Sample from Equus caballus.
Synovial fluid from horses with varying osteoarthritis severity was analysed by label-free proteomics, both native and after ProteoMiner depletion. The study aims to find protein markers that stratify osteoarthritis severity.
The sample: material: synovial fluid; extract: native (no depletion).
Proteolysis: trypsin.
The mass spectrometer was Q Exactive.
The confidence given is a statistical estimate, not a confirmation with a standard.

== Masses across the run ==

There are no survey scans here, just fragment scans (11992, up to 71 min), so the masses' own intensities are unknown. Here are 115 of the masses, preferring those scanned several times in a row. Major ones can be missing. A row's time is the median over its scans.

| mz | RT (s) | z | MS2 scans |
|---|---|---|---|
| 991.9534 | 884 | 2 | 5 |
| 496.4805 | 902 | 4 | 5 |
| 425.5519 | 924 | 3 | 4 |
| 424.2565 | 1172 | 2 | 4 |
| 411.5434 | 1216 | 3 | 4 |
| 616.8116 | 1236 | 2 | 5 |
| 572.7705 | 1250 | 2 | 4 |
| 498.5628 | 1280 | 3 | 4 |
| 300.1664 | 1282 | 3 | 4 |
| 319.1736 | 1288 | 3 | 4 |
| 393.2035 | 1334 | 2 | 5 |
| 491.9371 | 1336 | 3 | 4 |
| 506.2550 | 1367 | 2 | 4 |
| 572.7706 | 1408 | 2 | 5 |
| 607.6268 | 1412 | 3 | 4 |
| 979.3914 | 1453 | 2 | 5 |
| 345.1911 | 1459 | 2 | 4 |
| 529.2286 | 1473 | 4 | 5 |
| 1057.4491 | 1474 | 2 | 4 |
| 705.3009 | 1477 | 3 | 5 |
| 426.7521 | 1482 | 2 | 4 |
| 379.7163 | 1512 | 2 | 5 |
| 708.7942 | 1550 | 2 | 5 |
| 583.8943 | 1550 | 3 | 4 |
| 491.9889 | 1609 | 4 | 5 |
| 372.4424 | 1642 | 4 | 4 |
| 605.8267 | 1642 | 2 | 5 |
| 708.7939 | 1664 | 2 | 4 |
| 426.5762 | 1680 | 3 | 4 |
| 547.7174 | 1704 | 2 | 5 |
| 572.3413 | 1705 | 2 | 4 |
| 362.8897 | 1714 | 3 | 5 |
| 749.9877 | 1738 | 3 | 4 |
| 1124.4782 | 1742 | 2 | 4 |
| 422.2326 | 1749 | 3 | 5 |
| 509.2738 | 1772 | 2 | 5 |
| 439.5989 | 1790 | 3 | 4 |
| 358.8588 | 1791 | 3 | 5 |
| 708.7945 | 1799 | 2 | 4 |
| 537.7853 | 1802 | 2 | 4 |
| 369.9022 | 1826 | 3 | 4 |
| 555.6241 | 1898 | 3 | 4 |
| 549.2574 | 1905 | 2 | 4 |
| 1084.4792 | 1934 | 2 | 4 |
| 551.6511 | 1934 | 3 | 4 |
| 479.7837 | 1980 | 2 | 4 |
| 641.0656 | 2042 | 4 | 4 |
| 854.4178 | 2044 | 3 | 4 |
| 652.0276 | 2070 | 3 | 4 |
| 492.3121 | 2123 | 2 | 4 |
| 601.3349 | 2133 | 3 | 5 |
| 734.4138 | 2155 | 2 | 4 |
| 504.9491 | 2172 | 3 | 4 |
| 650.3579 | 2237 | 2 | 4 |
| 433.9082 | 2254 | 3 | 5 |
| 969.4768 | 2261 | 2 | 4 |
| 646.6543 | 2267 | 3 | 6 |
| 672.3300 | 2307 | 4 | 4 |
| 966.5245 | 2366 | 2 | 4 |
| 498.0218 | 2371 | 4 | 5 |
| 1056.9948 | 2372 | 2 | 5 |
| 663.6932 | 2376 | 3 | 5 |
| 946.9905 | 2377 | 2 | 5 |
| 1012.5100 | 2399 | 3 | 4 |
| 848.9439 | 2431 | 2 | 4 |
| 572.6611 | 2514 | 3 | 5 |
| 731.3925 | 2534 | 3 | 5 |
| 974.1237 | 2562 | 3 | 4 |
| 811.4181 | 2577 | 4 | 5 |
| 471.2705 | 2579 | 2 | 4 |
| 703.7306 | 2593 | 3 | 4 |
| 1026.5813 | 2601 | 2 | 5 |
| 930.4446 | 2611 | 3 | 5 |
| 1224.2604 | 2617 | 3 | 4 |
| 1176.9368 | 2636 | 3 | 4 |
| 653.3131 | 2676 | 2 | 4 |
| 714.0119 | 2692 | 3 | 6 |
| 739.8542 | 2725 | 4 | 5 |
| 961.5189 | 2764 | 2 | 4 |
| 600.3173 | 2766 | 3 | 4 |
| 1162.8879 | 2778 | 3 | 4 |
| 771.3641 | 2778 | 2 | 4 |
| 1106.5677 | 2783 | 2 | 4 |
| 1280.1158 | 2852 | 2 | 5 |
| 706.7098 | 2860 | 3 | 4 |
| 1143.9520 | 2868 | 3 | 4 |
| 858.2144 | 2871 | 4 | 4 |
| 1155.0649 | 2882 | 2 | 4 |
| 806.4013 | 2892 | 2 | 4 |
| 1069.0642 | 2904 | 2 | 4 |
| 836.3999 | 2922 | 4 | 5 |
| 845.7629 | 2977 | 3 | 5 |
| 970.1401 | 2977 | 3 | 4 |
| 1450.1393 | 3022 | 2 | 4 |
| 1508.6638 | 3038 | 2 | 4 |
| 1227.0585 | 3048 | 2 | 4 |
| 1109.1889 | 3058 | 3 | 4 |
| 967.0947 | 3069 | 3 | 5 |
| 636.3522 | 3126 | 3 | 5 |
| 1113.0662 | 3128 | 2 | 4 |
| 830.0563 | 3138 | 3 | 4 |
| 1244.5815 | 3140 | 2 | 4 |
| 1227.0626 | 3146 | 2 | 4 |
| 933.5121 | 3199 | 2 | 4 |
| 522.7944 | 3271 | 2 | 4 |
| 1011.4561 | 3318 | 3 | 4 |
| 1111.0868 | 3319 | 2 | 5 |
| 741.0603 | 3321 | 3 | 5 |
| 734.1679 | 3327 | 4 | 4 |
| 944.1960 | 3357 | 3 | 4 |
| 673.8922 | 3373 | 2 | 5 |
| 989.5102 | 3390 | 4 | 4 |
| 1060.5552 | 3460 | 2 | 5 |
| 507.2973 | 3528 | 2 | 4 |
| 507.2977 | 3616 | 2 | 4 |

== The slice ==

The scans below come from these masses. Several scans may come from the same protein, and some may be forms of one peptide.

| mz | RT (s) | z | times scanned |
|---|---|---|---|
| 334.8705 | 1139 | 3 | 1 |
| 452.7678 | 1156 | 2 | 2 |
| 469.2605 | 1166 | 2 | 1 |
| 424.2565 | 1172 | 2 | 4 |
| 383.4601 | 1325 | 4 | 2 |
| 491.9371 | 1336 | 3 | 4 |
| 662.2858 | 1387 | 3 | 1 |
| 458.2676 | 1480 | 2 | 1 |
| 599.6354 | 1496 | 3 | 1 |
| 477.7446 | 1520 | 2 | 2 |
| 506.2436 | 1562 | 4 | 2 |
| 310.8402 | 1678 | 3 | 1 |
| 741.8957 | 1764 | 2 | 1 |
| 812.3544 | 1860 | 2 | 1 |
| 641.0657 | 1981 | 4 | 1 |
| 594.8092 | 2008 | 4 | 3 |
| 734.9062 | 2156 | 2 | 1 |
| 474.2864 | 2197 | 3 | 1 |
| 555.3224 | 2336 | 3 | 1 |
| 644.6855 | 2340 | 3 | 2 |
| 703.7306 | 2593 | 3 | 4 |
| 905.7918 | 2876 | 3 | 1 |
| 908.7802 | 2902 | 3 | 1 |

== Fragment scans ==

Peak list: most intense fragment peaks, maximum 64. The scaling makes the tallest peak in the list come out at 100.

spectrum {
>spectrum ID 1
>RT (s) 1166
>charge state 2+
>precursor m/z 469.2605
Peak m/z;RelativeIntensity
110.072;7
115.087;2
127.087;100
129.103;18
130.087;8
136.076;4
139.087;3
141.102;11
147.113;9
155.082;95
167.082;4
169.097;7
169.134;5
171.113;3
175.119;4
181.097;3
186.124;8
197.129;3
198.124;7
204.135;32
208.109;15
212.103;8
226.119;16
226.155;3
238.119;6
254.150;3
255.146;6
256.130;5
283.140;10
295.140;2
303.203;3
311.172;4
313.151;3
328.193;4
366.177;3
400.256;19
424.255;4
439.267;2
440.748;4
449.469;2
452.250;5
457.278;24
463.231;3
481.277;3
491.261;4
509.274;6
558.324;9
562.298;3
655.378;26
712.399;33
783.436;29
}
Interpretation: GPAGPTGPVGK
Posterior probability: 0.99
Lower-ranked matches: none
From: Collagen type I alpha 2 chain (COL1A2, F6RTI8)
Matched peaks:
mz,ion
127.087,a2
129.103,y1-H2O
130.087,y1-NH3
141.102,int. PA-CO
147.113,y1
155.082,b2
169.097,int. PA
169.134,int. PV-CO
186.124,y2-H2O
197.129,int. PV
198.124,a3
204.135,y2
208.109,b3-H2O
226.119,b3
238.119,int. GPT-H2O
254.150,int. GPV
255.146,a4
256.130,int. GPT
283.140,b4
303.203,y3
311.172,int. GPVG
313.151,int. GPTG
328.193,y7++
400.256,y4
440.748,y10++
452.250,int. PTGPV
457.278,y5
463.231,b6-H2O
509.274,int. PTGPVG
558.324,y6
655.378,y7
712.399,y8
783.436,y9

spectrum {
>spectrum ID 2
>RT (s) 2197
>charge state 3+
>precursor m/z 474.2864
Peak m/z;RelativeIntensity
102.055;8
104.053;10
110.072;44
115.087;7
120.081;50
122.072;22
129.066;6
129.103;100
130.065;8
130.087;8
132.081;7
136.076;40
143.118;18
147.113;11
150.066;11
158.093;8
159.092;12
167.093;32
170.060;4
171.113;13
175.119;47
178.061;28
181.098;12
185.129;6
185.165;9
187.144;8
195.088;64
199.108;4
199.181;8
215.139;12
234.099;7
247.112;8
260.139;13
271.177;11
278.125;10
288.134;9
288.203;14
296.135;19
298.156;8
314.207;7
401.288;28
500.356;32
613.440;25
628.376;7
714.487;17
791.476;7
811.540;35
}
Interpretation: GHTWKPTLVILR
Posterior probability: 0.99
Lower-ranked matches: none
From: Actin related protein 2/3 complex subunit 1B (ARPC1B, F6RKT2)
Matched peaks:
mz,ion
110.072,imm. H
158.093,y1-NH3
159.092,imm. W
167.093,a2
171.113,int. PT-CO
175.119,y1
181.098,int. PT-H2O
187.144,int. TL-CO
195.088,b2
199.108,int. PT
215.139,int. TL
260.139,int. TW-CO
271.177,y2-NH3
278.125,b3-H2O
288.134,int. TW
288.203,y2
296.135,b3
314.207,int. TLV
401.288,y3
500.356,y4
613.440,y5
714.487,y6
811.540,y7

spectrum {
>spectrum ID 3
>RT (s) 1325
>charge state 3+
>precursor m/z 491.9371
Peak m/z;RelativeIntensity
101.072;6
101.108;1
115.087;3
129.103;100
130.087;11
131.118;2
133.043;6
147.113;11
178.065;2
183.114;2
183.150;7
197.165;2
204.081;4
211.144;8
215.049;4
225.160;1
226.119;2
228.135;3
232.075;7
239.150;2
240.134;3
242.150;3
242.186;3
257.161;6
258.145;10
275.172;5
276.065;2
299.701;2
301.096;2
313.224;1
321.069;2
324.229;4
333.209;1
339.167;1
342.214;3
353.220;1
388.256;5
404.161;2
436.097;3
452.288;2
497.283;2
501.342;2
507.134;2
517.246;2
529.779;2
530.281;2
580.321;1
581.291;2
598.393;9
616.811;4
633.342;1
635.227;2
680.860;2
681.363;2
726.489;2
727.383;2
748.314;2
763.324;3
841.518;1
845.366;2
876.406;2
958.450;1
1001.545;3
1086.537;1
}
Interpretation: LKAC[Carbamidomethyl]C[Carbamidomethyl]DKPLLQK
Posterior probability: 0.99
Lower-ranked matches: none
From: Albumin (ALB, P35747)
Matched peaks:
mz,ion
101.072,imm. Q
101.108,imm. K
129.103,y1-H2O
130.087,y1-NH3
133.043,imm. C(cam)
147.113,y1
225.160,b2-NH3
242.186,b2
257.161,y2-H2O
258.145,y2-NH3
275.172,y2
299.701,y5++
313.224,b3
324.229,int. PLL
388.256,y3
404.161,int. C[Carbamidomethyl]DK
436.097,int. C[Carbamidomethyl]C[Carbamidomethyl]D
452.288,int. PLLQ
501.342,y4
507.134,int. AC[Carbamidomethyl]C[Carbamidomethyl]D
581.291,y9++
598.393,y5
616.811,y10++
680.860,y11++
681.363,y11++ isotope
726.489,y6
748.314,b6
841.518,y7
876.406,b7
1001.545,y8
1086.537,b9

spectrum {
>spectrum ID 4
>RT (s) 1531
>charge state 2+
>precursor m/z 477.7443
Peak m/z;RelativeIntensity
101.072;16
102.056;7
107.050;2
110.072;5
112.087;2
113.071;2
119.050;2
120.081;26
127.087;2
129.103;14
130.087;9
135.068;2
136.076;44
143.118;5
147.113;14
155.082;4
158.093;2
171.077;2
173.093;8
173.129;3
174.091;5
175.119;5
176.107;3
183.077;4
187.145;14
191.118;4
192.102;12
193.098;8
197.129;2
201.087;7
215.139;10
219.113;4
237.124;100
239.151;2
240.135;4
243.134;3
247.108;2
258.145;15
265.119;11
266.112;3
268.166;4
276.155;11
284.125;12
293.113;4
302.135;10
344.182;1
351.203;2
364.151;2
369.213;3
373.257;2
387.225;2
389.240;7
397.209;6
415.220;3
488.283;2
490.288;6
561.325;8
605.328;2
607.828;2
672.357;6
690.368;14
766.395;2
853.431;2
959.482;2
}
Interpretation: TYEATLEK
Posterior probability: 0.99
Lower-ranked matches: none
From: Albumin (ALB, P35747)
Matched peaks:
mz,ion
102.056,imm. E
129.103,y1-H2O
130.087,y1-NH3
136.076,imm. Y
147.113,y1
155.082,int. AT-H2O
173.093,int. AT
183.077,int. EA-H2O
187.145,int. TL-CO
197.129,int. TL-H2O
201.087,int. EA
215.139,int. TL
237.124,a2
243.134,int. LE
247.108,b2-H2O
258.145,y2-H2O
265.119,b2
276.155,y2
284.125,int. EAT-H2O
293.113,int. YE
302.135,int. EAT
344.182,int. TLE
364.151,int. YEA
389.240,y3
415.220,int. EATL
490.288,y4
561.325,y5
672.357,y6-H2O
690.368,y6
853.431,y7

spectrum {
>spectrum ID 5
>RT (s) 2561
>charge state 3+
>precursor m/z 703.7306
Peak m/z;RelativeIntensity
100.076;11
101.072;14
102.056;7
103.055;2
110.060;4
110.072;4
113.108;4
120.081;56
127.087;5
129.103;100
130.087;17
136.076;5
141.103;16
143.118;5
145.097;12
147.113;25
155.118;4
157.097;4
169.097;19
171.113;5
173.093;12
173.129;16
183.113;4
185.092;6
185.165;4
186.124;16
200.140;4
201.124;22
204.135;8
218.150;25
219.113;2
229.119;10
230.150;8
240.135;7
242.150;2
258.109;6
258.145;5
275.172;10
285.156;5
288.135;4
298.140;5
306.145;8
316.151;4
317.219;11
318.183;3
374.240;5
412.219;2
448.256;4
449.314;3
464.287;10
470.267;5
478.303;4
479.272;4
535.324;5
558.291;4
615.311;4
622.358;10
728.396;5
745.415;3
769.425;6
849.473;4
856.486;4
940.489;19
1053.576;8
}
Interpretation: [Carbamidomethyl]-ATKEQLKTVLGNFSAFVAK
Posterior probability: 0.30
Lower-ranked matches: ATK[Carbamidomethyl]EQLKTVLGNFSAFVAK (confidence 0.25); ATKE[Carbamidomethyl]QLKTVLGNFSAFVAK (confidence 0.15)
The fragments leave the site open.
From: Albumin (ALB, P35747), if the peptide is right
Matched peaks (top candidate):
mz,ion
101.072,a1
102.056,imm. E
120.081,imm. F
129.103,y1-H2O
130.087,y1-NH3
147.113,y1
200.140,y2-H2O
201.124,y2-NH3
218.150,y2
285.156,int. LGN
288.135,int. FSA-H2O
306.145,int. FSA
317.219,y3
318.183,int. AFV
464.287,y4
470.267,b8-H2O++
479.272,b8++
535.324,y5
615.311,b5
622.358,y6
728.396,b6
769.425,y7
856.486,b7
940.489,y9
1053.576,y10

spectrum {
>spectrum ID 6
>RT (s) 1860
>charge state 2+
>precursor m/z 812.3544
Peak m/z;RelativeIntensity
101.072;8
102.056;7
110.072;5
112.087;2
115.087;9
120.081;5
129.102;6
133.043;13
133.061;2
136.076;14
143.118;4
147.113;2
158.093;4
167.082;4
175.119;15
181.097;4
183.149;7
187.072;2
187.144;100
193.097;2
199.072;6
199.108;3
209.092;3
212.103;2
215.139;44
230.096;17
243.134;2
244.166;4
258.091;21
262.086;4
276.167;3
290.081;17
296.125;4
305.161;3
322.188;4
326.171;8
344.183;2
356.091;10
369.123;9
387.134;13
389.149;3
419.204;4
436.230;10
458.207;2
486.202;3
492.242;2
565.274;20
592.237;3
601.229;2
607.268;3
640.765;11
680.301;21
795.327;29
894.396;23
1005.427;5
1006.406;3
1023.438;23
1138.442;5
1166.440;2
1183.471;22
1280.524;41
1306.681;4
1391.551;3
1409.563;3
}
Interpretation: TLEPC[Carbamidomethyl]EVDDENFR
Posterior probability: 0.99
Lower-ranked matches: none
From: Monocyte differentiation antigen CD14 (CD14, Q9TTT3)
Matched peaks:
mz,ion
102.056,imm. E
112.087,imm. R-NH3
120.081,imm. F
133.043,imm. C(cam)
158.093,y1-NH3
175.119,y1
187.144,a2
215.139,b2
230.096,int. PC[Carbamidomethyl]-CO
243.134,int. LE
258.091,int. PC[Carbamidomethyl]
262.086,int. C[Carbamidomethyl]E-CO
290.081,int. C[Carbamidomethyl]E
305.161,y2-NH3
322.188,y2
326.171,b3-H2O
344.183,b3
369.123,int. EPC[Carbamidomethyl]-H2O
387.134,int. EPC[Carbamidomethyl]
389.149,int. C[Carbamidomethyl]EV
419.204,y3-NH3
436.230,y3
486.202,int. PC[Carbamidomethyl]EV
565.274,y4
592.237,y9++
601.229,int. PC[Carbamidomethyl]EVD
640.765,y10++
680.301,y5
795.327,y6
894.396,y7
1005.427,y8-H2O
1006.406,y8-NH3
1023.438,y8
1166.440,y9-NH3
1183.471,y9
1280.524,y10
1391.551,y11-H2O
1409.563,y11

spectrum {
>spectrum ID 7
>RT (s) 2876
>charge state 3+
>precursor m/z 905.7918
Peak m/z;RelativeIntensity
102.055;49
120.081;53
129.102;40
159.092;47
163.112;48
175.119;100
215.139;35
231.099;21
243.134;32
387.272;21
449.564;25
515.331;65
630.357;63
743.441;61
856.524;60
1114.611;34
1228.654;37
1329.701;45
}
Interpretation: LEDKDDLDVTELTNEELLDQLVR
Posterior probability: 0.90
Lower-ranked matches: none
From: Thymopoietin (TMPO, A0A5F5PV98)
Matched peaks:
mz,ion
102.055,imm. E
175.119,y1
215.139,a2
231.099,int. TE
243.134,b2
387.272,y3
515.331,y4
630.357,y5
743.441,y6
856.524,y7
1114.611,y9
1228.654,y10
1329.701,y11

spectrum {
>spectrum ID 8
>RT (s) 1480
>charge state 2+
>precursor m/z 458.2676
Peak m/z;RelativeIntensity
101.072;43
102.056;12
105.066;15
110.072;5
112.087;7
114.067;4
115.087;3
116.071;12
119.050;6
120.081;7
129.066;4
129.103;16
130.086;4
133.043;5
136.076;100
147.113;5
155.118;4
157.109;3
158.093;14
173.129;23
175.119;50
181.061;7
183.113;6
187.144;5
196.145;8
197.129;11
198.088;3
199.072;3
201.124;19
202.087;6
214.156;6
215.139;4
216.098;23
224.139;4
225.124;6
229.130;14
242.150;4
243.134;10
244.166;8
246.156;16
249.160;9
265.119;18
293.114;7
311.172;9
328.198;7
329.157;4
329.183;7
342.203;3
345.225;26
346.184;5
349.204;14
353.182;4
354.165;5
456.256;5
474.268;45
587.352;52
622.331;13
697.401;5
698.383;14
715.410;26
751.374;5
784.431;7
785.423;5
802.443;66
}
Interpretation: ISQLEVAR
Posterior probability: 0.99
Lower-ranked matches: none
From: Moesin (MSN, A0A3Q2HM18)
Matched peaks:
mz,ion
101.072,imm. Q
102.056,imm. E
112.087,imm. R-NH3
157.109,y1-H2O
158.093,y1-NH3
173.129,a2
175.119,y1
183.113,b2-H2O
198.088,int. SQ-H2O
201.124,b2
214.156,int. QL-CO
215.139,int. LE-CO
216.098,int. SQ
225.124,int. LE-H2O
229.130,y2-NH3
242.150,int. QL
243.134,int. LE
246.156,y2
311.172,b3-H2O
328.198,y3-NH3
329.183,b3
342.203,int. LEV
345.225,y3
349.204,y6-H2O++
456.256,y4-H2O
474.268,y4
587.352,y5
697.401,y6-H2O
698.383,y6-NH3
715.410,y6
784.431,y7-H2O
785.423,y7-NH3
802.443,y7

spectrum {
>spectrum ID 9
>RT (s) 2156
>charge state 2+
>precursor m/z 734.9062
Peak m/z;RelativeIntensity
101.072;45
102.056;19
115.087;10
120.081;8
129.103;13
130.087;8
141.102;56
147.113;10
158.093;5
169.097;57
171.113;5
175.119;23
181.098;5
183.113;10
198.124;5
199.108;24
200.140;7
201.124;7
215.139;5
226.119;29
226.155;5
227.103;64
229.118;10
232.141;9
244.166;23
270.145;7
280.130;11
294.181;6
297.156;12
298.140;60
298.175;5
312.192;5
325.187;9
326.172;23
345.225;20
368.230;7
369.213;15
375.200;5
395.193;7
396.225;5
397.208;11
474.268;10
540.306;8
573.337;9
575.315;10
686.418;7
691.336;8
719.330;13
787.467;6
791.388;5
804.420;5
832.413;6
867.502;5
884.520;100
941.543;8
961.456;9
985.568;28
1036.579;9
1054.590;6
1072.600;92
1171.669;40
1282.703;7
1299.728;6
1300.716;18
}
Interpretation: no reliable match
Part of the spectrum fits: APQVSTPTLVEIGR, charge 2, m/z 734.41; its peaks: b2 169.097, y1 175.119, y2 232.141, b3 297.156, y3 345.225, b4 396.225, y4 474.268, y5 573.337, y6 686.418, y7 787.467, y8 884.520, y9 985.568, y10 1072.600, y11 1171.669, y12 1299.728

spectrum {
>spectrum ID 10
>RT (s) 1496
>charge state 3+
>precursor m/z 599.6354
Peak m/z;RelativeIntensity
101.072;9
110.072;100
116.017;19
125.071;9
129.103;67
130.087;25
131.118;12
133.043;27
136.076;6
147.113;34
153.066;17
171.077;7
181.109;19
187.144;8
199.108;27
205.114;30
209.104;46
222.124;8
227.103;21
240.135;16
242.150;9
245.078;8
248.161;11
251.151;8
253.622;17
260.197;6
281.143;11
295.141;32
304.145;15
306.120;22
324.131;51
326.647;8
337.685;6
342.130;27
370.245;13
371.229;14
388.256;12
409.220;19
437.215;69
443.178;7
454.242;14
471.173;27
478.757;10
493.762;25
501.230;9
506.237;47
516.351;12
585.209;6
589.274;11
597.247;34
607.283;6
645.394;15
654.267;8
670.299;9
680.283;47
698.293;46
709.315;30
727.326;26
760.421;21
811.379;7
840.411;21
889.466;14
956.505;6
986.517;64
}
Interpretation: HADIC[Carbamidomethyl]TLPEDEKQIK
Posterior probability: 0.99
Lower-ranked matches: none
From: Albumin (ALB, P35747)
Matched peaks:
mz,ion
101.072,imm. Q
110.072,imm. H
129.103,y1-H2O
130.087,y1-NH3
133.043,imm. C(cam)
147.113,y1
181.109,a2
199.108,int. PE-CO
209.104,b2
227.103,int. PE
242.150,int. QI
245.078,int. ED
260.197,y2
306.120,b3-H2O
324.131,b3
342.130,int. PED
370.245,y3-H2O
371.229,y3-NH3
388.256,y3
409.220,a4
437.215,b4
471.173,int. PEDE
493.762,y8++
501.230,int. DEKQ
516.351,y4
597.247,b5
645.394,y5
670.299,a6
680.283,b6-H2O
698.293,b6
727.326,int. PEDEKQ
760.421,y6
811.379,b7
889.466,y7
986.517,y8

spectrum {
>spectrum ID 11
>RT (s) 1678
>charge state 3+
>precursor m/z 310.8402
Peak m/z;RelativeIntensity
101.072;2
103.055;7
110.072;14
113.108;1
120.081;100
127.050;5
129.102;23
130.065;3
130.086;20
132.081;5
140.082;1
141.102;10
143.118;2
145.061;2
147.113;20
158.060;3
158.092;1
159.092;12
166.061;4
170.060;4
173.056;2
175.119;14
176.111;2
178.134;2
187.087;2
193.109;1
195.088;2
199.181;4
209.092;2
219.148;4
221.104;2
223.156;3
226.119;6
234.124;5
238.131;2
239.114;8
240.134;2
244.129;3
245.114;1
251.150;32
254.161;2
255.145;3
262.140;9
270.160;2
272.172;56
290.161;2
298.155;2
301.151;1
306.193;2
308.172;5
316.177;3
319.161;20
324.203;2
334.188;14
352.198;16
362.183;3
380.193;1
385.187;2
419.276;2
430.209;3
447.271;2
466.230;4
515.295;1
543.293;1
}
Interpretation: LHTLFGDK
Posterior probability: 0.99
Lower-ranked matches: none
From: Albumin (ALB, P35747)
Matched peaks:
mz,ion
110.072,imm. H
120.081,imm. F
129.102,y1-H2O
130.086,y1-NH3
145.061,int. GD-CO
147.113,y1
173.056,int. GD
221.104,int. HT-H2O
223.156,a2
239.114,int. HT
244.129,y2-H2O
245.114,y2-NH3
251.150,b2
262.140,y2
290.161,y5++
301.151,y3-H2O
319.161,y3
324.203,a3
334.188,b3-H2O
352.198,b3
447.271,b4-H2O
466.230,y4

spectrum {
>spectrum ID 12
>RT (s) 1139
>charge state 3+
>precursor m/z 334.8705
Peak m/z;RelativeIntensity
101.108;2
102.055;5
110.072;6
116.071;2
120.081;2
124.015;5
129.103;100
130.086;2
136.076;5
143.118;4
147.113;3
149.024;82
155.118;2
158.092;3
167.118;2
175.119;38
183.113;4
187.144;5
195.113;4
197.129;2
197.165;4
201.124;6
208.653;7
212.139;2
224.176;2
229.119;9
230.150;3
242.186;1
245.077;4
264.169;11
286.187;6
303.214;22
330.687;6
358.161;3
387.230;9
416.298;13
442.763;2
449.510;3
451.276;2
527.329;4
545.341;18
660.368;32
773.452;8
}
Interpretation: TKLDELKR
Posterior probability: 0.99
Lower-ranked matches: none
From: Nucleobindin-1 (NUCB1, A0A3Q2KN19)
Matched peaks:
mz,ion
101.108,imm. K
102.055,imm. E
158.092,y1-NH3
175.119,y1
201.124,int. LD-CO
208.653,y3++
212.139,b2-H2O
229.119,int. LD
230.150,b2
242.186,int. KL
245.077,int. DE
264.169,y4-H2O++
286.187,y2-NH3
303.214,y2
330.687,y5++
358.161,int. LDE
387.230,y6++
416.298,y3
442.763,y7-NH3++
451.276,y7++
527.329,y4-H2O
545.341,y4
660.368,y5
773.452,y6

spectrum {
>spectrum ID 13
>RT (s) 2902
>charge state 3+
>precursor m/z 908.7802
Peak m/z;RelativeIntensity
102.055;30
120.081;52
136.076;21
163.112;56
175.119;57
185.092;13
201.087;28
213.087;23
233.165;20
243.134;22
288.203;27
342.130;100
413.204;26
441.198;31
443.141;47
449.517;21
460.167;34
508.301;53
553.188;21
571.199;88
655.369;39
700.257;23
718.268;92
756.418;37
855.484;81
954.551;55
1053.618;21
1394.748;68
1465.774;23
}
Interpretation: [Delta:H(2)C(2)]-EGDDQFLEVAEAPEDVVVTFPVHR
Posterior probability: 0.90
Lower-ranked matches: none
From: Alpha-1-B glycoprotein (A1BG, F6VJR6)
Matched peaks:
mz,ion
102.055,imm. E
120.081,imm. F
175.119,y1
185.092,a2
201.087,int. AE
213.087,b2
243.134,int. LE
342.130,int. PED
441.198,int. PEDV
443.141,b4
508.301,y4
553.188,b5-H2O
571.199,b5
655.369,y5
700.257,b6-H2O
718.268,b6
756.418,y6
855.484,y7
954.551,y8
1053.618,y9
1394.748,y12
1465.774,y13

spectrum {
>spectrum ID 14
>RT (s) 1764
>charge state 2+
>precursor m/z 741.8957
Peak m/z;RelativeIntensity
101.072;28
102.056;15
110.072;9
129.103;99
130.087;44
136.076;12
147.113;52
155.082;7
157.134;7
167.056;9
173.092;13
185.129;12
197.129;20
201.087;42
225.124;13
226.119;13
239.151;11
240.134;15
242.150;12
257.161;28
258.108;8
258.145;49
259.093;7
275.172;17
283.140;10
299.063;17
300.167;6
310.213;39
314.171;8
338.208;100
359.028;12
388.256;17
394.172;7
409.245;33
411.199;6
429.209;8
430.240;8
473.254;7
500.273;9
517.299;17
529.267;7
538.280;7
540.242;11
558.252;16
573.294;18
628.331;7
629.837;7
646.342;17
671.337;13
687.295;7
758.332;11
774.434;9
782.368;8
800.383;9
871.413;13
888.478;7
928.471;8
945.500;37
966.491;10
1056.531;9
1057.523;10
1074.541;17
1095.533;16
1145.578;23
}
Interpretation: [Gln->pyro-Glu]-QLIAEGNKEELQK
Posterior probability: 0.99
Lower-ranked matches: none
From: Phosphoglucomutase 2 (PGM2, A0A3Q2GWI8)
Matched peaks:
mz,ion
101.072,imm. Q
102.056,imm. E
129.103,y1-H2O
130.087,y1-NH3
147.113,y1
157.134,int. IA-CO
173.092,int. AE-CO
185.129,int. IA
197.129,a2
201.087,int. AE
225.124,b2
242.150,int. LQ
257.161,y2-H2O
258.108,int. AEG
258.145,y2-NH3
259.093,int. EE
275.172,y2
300.167,int. GNK
310.213,a3
314.171,int. IAE
338.208,b3
388.256,y3
409.245,b4
429.209,int. EGNK
473.254,y8++
500.273,y4-NH3
517.299,y4
529.267,y9-NH3++
573.294,y10++
628.331,y5-H2O
629.837,y11++
646.342,y5
774.434,y6
888.478,y7
928.471,y8-NH3
945.500,y8
966.491,b9
1056.531,y9-H2O
1057.523,y9-NH3
1074.541,y9
1095.533,b10
1145.578,y10

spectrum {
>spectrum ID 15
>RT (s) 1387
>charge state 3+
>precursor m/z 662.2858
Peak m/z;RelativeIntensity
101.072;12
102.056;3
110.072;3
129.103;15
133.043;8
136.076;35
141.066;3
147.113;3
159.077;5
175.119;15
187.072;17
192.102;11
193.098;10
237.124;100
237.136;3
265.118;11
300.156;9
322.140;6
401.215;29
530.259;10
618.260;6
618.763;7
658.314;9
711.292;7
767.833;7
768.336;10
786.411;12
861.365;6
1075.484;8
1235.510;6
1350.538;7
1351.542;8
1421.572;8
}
Interpretation: TYGELADC[Carbamidomethyl]C[Carbamidomethyl]EKQEPER
Posterior probability: 0.99
Lower-ranked matches: none
From: Albumin (ALB, P35747)
Matched peaks:
mz,ion
101.072,imm. Q
102.056,imm. E
133.043,imm. C(cam)
136.076,imm. Y
159.077,int. GE-CO
175.119,y1
187.072,int. GE
192.102,y3-H2O++
237.124,a2
265.118,b2
300.156,int. GEL
322.140,b3
401.215,y3
530.259,y4
618.260,y9++
618.763,y9++ isotope
658.314,y5
711.292,y11++
767.833,y12++
768.336,y12++ isotope
786.411,y6
1075.484,y8
1235.510,y9
1350.538,y10
1351.542,y10 isotope
1421.572,y11

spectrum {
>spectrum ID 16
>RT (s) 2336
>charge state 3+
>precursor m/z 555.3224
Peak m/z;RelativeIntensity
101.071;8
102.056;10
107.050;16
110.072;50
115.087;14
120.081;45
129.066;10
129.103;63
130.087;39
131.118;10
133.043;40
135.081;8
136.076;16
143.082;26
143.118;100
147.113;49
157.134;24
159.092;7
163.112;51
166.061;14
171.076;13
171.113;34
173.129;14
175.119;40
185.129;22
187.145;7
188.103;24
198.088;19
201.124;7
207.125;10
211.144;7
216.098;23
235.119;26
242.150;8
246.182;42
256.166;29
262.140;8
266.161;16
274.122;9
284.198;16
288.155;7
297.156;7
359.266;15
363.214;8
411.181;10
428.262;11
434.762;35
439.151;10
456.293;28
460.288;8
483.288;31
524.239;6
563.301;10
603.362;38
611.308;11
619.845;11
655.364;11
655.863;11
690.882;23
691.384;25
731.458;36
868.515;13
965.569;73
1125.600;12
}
Interpretation: GLIAALC[Carbamidomethyl]PHKFPALR
Posterior probability: 0.99
Lower-ranked matches: none
From: Monocyte differentiation antigen CD14 (CD14, Q9TTT3)
Matched peaks:
mz,ion
110.072,imm. H
115.087,int. AA-CO
120.081,imm. F
133.043,imm. C(cam)
143.082,int. AA
143.118,a2
157.134,int. IA-CO
171.113,b2
175.119,y1
185.129,int. IA
207.125,int. PH-CO
235.119,int. PH
256.166,int. IAA
266.161,int. HK
274.122,int. LC[Carbamidomethyl]
284.198,b3
363.214,int. PHK
434.762,y7++
456.293,y4
483.288,y8++
563.301,y9++
603.362,y5
619.845,y10++
655.364,y11++
655.863,y11++ isotope
690.882,y12++
691.384,y12++ isotope
731.458,y6
868.515,y7
965.569,y8
1125.600,y9

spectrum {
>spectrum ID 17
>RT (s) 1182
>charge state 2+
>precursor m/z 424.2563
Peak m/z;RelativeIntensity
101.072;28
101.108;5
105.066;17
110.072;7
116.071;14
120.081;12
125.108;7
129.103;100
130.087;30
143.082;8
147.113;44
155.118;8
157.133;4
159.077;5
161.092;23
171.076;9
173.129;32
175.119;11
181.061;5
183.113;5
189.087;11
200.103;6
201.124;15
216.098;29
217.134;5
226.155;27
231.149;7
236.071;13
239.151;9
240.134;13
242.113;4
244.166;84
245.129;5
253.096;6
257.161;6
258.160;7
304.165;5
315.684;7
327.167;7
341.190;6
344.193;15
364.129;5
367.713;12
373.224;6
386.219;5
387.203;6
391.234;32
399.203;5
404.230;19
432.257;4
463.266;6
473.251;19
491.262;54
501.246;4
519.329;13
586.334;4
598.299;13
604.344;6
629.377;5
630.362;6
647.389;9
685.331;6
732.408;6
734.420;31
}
Interpretation: LSQKFPK
Posterior probability: 0.99
Lower-ranked matches: none
From: Albumin (ALB, P35747)
Matched peaks:
mz,ion
101.072,imm. Q
101.108,imm. K
120.081,imm. F
129.103,y1-H2O
130.087,y1-NH3
147.113,y1
173.129,a2
183.113,b2-H2O
201.124,b2
226.155,y2-H2O
244.166,y2
315.684,y5-NH3++
344.193,int. SQK
367.713,y6++
373.224,y3-H2O
391.234,y3
404.230,int. QKF
491.262,int. SQKF
519.329,y4
586.334,b5-H2O
604.344,b5
630.362,y5-NH3
647.389,y5
734.420,y6

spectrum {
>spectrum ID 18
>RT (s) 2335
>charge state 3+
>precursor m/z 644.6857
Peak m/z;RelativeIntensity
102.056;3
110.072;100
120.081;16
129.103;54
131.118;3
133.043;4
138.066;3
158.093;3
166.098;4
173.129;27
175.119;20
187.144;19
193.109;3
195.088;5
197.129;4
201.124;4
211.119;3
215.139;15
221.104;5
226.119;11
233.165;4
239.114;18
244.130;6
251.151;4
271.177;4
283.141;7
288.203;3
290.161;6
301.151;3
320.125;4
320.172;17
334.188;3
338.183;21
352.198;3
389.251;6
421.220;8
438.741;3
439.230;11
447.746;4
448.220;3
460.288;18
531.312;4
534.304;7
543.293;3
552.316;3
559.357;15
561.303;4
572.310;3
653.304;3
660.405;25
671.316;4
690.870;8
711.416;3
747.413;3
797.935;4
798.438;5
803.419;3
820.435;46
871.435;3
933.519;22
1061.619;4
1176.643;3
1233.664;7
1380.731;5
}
Interpretation: SLHTLFGDKLC[Carbamidomethyl]TVATLR
Posterior probability: 0.99
Lower-ranked matches: none
From: Albumin (ALB, P35747)
Matched peaks:
mz,ion
110.072,imm. H
120.081,imm. F
133.043,imm. C(cam)
158.093,y1-NH3
173.129,a2
175.119,y1
187.144,int. TL-CO
197.129,int. TL-H2O
201.124,b2
211.119,int. HT-CO
215.139,int. TL
221.104,int. HT-H2O
239.114,int. HT
244.130,int. DK
251.151,int. LH
271.177,y2-NH3
288.203,y2
301.151,int. GDK
320.125,int. FGD
320.172,b3-H2O
334.188,int. LHT-H2O
338.183,b3
352.198,int. LHT
389.251,y3
421.220,b4-H2O
439.230,b4
448.220,int. FGDK
460.288,y4
531.312,y9++
534.304,b5-H2O
552.316,b5
559.357,y5
660.405,y6
690.870,y12++
747.413,y13++
797.935,y14++
798.438,y14++ isotope
820.435,y7
871.435,b8
933.519,y8
1061.619,y9
1176.643,y10
1233.664,y11
1380.731,y12

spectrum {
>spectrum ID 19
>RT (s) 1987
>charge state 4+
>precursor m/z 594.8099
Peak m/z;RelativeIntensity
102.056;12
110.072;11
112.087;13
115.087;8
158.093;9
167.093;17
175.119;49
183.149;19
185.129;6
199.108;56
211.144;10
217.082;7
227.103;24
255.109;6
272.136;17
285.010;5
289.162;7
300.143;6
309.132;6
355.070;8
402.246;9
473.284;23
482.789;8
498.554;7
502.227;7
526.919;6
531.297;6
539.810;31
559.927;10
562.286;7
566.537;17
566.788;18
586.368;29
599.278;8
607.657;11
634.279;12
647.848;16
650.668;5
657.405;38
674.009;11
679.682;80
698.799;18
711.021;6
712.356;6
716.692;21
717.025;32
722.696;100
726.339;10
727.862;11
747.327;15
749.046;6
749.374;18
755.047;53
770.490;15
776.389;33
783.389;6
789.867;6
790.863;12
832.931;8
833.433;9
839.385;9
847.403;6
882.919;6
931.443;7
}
Interpretation: LPESERLPC[Carbamidomethyl]SENH[Carbamidomethyl]LALALNR
Posterior probability: 0.90
Lower-ranked matches: none
From: Albumin (ALB, P35747)
Matched peaks:
mz,ion
102.056,imm. E
110.072,imm. H
112.087,imm. R-NH3
158.093,y1-NH3
175.119,y1
183.149,a2
185.129,int. LA
199.108,int. PE-CO
211.144,b2
217.082,int. ES
227.103,int. PE
272.136,y2-NH3
289.162,y2
309.132,int. NH[Carbamidomethyl]
402.246,y3
473.284,y4
482.789,y8++
502.227,int. ESER
531.297,y9-NH3++
539.810,y9++
566.537,y19++++
566.788,y19++++ isotope
586.368,y5
599.278,int. PESER
607.657,y15+++
647.848,y11++
650.668,y16+++
657.405,y6
679.682,y17+++
712.356,b6
722.696,y18+++
727.862,y12++
755.047,y19+++
770.490,y7
776.389,y13++
832.931,y14++
833.433,y14++ isotope

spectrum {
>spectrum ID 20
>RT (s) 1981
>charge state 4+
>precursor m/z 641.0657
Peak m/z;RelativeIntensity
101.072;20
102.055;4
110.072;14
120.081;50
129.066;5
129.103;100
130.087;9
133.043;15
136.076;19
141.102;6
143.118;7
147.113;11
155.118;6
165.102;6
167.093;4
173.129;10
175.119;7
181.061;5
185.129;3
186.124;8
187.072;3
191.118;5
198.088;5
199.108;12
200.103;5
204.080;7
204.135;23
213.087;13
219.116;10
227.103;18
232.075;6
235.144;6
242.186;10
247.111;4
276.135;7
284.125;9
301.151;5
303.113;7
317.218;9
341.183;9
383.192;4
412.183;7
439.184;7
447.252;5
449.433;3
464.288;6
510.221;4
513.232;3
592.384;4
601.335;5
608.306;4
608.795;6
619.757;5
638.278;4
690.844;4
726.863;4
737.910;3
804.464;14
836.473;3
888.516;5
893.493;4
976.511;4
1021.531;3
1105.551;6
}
Interpretation: LKPEPDAQC[Carbamidomethyl]AAFQED[Carbamidomethyl]PDKFLGK
Posterior probability: 0.35
Lower-ranked matches: none
From: Albumin (ALB, P35747), if the peptide is right
Matched peaks:
mz,ion
101.072,imm. Q
102.055,imm. E
120.081,imm. F
129.103,y1-H2O
130.087,y1-NH3
133.043,imm. C(cam)
147.113,y1
186.124,y2-H2O
204.135,y2
242.186,b2
284.125,int. PDA
303.113,int. C[Carbamidomethyl]AA
317.218,y3
341.183,int. PDK
412.183,int. PDAQ
439.184,int. PEPD
464.288,y4
510.221,int. PEPDA
513.232,int. D[Carbamidomethyl]PDK
592.384,y5
601.335,int. PDKFL
608.306,y10-H2O++
608.795,y10-NH3++
638.278,int. PEPDAQ
690.844,y11++
804.464,y7
976.511,y8
1105.551,y9

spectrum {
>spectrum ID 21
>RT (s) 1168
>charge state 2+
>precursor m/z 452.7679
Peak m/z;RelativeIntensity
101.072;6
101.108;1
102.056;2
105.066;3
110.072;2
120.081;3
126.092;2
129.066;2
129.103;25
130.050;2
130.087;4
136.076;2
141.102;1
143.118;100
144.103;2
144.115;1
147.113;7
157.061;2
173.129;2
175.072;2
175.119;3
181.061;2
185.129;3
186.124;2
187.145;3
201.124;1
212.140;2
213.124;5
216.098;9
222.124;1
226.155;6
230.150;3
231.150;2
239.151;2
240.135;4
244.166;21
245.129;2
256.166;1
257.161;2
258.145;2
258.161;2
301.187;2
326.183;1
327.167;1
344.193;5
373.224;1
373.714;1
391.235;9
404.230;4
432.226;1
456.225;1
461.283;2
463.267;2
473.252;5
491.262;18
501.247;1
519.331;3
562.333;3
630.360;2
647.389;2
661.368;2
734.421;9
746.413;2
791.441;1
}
Against scan 17, this peptide measures about 57.02 Da heavier. Shared peaks include that scan's y1, y2, y3, y4, y5 and y6. Shifted by that mass: that scan's b2 to 258.145, b5 to 661.368.
Interpretation: [Carbamidomethyl]-LSQKFPK
Posterior probability: 0.75
Lower-ranked matches: none
From: Albumin (ALB, P35747), if the peptide is right
Matched peaks:
mz,ion
101.072,imm. Q
101.108,imm. K
120.081,imm. F
129.103,y1-H2O
130.087,y1-NH3
143.118,a1
147.113,y1
216.098,int. SQ
226.155,y2-H2O
230.150,a2
240.135,b2-H2O
244.166,y2
245.129,int. FP
257.161,int. QK
258.145,b2
326.183,int. SQK-H2O
344.193,int. SQK
373.224,y3-H2O
391.235,y3
404.230,int. QKF
491.262,int. SQKF
519.331,y4
630.360,y5-NH3
647.389,y5
661.368,b5
734.421,y6

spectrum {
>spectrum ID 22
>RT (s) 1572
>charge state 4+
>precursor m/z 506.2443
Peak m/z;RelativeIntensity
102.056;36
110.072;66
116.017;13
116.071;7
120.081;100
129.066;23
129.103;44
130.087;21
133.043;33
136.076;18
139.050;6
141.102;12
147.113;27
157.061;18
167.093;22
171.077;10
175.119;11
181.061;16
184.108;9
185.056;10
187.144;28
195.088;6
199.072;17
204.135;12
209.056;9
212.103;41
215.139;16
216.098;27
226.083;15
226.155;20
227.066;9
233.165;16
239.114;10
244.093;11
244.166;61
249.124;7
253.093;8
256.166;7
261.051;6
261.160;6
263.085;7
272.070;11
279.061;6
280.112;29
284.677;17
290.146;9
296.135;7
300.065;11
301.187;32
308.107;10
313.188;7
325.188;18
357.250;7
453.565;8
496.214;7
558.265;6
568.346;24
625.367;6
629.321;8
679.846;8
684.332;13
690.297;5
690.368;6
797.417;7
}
Interpretation: NEC[Carbamidomethyl]FLTHKDDH[Carbamidomethyl]PNLPK
Posterior probability: 0.15
Lower-ranked matches: NEC[Carbamidomethyl]FLTH[Carbamidomethyl]KDDHPNLPK (confidence 0.15); NEC[Carbamidomethyl]FLTHK[Carbamidomethyl]DDHPNLPK (confidence 0.05)
The fragments leave the site open.
From: Albumin (ALB, P35747), if the peptide is right
Matched peaks (top candidate):
mz,ion
102.056,imm. E
110.072,imm. H
120.081,imm. F
129.103,y1-H2O
130.087,y1-NH3
133.043,imm. C(cam)
147.113,y1
216.098,a2
226.083,b2-H2O
226.155,y2-H2O
227.066,b2-NH3
244.093,b2
244.166,y2
284.677,y5++
325.188,int. PNL
357.250,y3
453.565,y11+++
496.214,int. HKDD
568.346,y5
629.321,y10++
679.846,y11++

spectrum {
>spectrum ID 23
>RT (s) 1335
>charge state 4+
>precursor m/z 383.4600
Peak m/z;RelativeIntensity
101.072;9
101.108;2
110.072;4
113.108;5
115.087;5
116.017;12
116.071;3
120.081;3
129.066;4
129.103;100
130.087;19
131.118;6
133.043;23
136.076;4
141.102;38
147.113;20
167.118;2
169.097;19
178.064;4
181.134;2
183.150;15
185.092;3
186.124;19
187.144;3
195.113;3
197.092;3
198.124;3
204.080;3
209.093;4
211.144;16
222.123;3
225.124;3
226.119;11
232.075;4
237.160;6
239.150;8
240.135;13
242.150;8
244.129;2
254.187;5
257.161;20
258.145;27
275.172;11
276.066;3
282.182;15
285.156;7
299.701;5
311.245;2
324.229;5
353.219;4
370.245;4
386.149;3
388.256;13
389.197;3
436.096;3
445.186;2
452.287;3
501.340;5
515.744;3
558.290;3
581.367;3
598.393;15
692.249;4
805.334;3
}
Relative to scan 3, this peptide measures about 57.02 Da heavier. Shared peaks include scan 3's y1, y2, y3, y4, y5 and y5++. Shifted by that mass: that scan's b3 to 370.245, b6 to 805.334.
Interpretation: [Carbamidomethyl]-LKAC[Carbamidomethyl]C[Carbamidomethyl]DKPLLQK
Posterior probability: 0.65
Lower-ranked matches: LK[Carbamidomethyl]AC[Carbamidomethyl]C[Carbamidomethyl]DKPLLQK (confidence 0.05)
The fragments leave the site open.
From: Albumin (ALB, P35747), if the peptide is right
Matched peaks (top candidate):
mz,ion
101.072,imm. Q
101.108,imm. K
129.103,y1-H2O
130.087,y1-NH3
133.043,imm. C(cam)
141.102,b2-H2O++
147.113,y1
257.161,y2-H2O
258.145,y2-NH3
275.172,y2
282.182,b2-NH3
299.701,y5++
324.229,int. PLL
353.219,b3-NH3
370.245,b3
388.256,y3
436.096,int. C[Carbamidomethyl]C[Carbamidomethyl]D
452.287,int. PLLQ
501.340,y4
515.744,b8++
581.367,y5-NH3
598.393,y5
805.334,b6

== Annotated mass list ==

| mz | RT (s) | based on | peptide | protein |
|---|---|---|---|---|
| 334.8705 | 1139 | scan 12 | TKLDELKR | NUCB1 |
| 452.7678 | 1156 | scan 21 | [Carbamidomethyl]-LSQKFPK (uncertain) | ALB, if the peptide is right |
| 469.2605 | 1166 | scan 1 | GPAGPTGPVGK | COL1A2 |
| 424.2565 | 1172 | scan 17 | LSQKFPK | ALB |
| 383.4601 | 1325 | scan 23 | [Carbamidomethyl]-LKAC[Carbamidomethyl]C[Carbamidomethyl]DKPLLQK (uncertain) | ALB, if the peptide is right |
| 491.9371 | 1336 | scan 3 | LKAC[Carbamidomethyl]C[Carbamidomethyl]DKPLLQK | ALB |
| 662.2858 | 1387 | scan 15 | TYGELADC[Carbamidomethyl]C[Carbamidomethyl]EKQEPER | ALB |
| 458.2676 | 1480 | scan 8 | ISQLEVAR | MSN |
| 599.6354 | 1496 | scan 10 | HADIC[Carbamidomethyl]TLPEDEKQIK | ALB |
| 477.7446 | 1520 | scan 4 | TYEATLEK | ALB |
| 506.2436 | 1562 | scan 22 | NEC[Carbamidomethyl]FLTHKDDH[Carbamidomethyl]PNLPK (only a guess) | ALB, if the peptide is right |
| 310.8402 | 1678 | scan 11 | LHTLFGDK | ALB |
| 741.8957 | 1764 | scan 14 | [Gln->pyro-Glu]-QLIAEGNKEELQK | PGM2 |
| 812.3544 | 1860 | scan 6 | TLEPC[Carbamidomethyl]EVDDENFR | CD14 |
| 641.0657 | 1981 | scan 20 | LKPEPDAQC[Carbamidomethyl]AAFQED[Carbamidomethyl]PDKFLGK (only a guess) | ALB, if the peptide is right |
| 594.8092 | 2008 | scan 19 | LPESERLPC[Carbamidomethyl]SENH[Carbamidomethyl]LALALNR | ALB |
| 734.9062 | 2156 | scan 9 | no label | - |
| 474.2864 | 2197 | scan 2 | GHTWKPTLVILR | ARPC1B |
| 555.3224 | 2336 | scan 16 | GLIAALC[Carbamidomethyl]PHKFPALR | CD14 |
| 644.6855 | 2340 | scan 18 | SLHTLFGDKLC[Carbamidomethyl]TVATLR | ALB |
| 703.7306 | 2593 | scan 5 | [Carbamidomethyl]-ATKEQLKTVLGNFSAFVAK (only a guess) | ALB, if the peptide is right |
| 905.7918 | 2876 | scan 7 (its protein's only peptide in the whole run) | LEDKDDLDVTELTNEELLDQLVR | TMPO (rests on one peptide) |
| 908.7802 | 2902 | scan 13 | [Delta:H(2)C(2)]-EGDDQFLEVAEAPEDVVVTFPVHR | A1BG |

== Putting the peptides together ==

- Scans 3, 4, 10, 11, 15, 17, 18 and 19: 8 peptides of Albumin (ALB, P35747). These scans cover residues 89-105, 107-122, 242-248, 298-309, 375-382, 463-482 and 533-547 of its 607 residues. Scans 5, 20, 21, 22 and 23 may belong here too.
- Scans 6 and 16: 2 peptides of Monocyte differentiation antigen CD14 (CD14, Q9TTT3). These scans cover residues 20-32 and 208-222 of its 369 residues.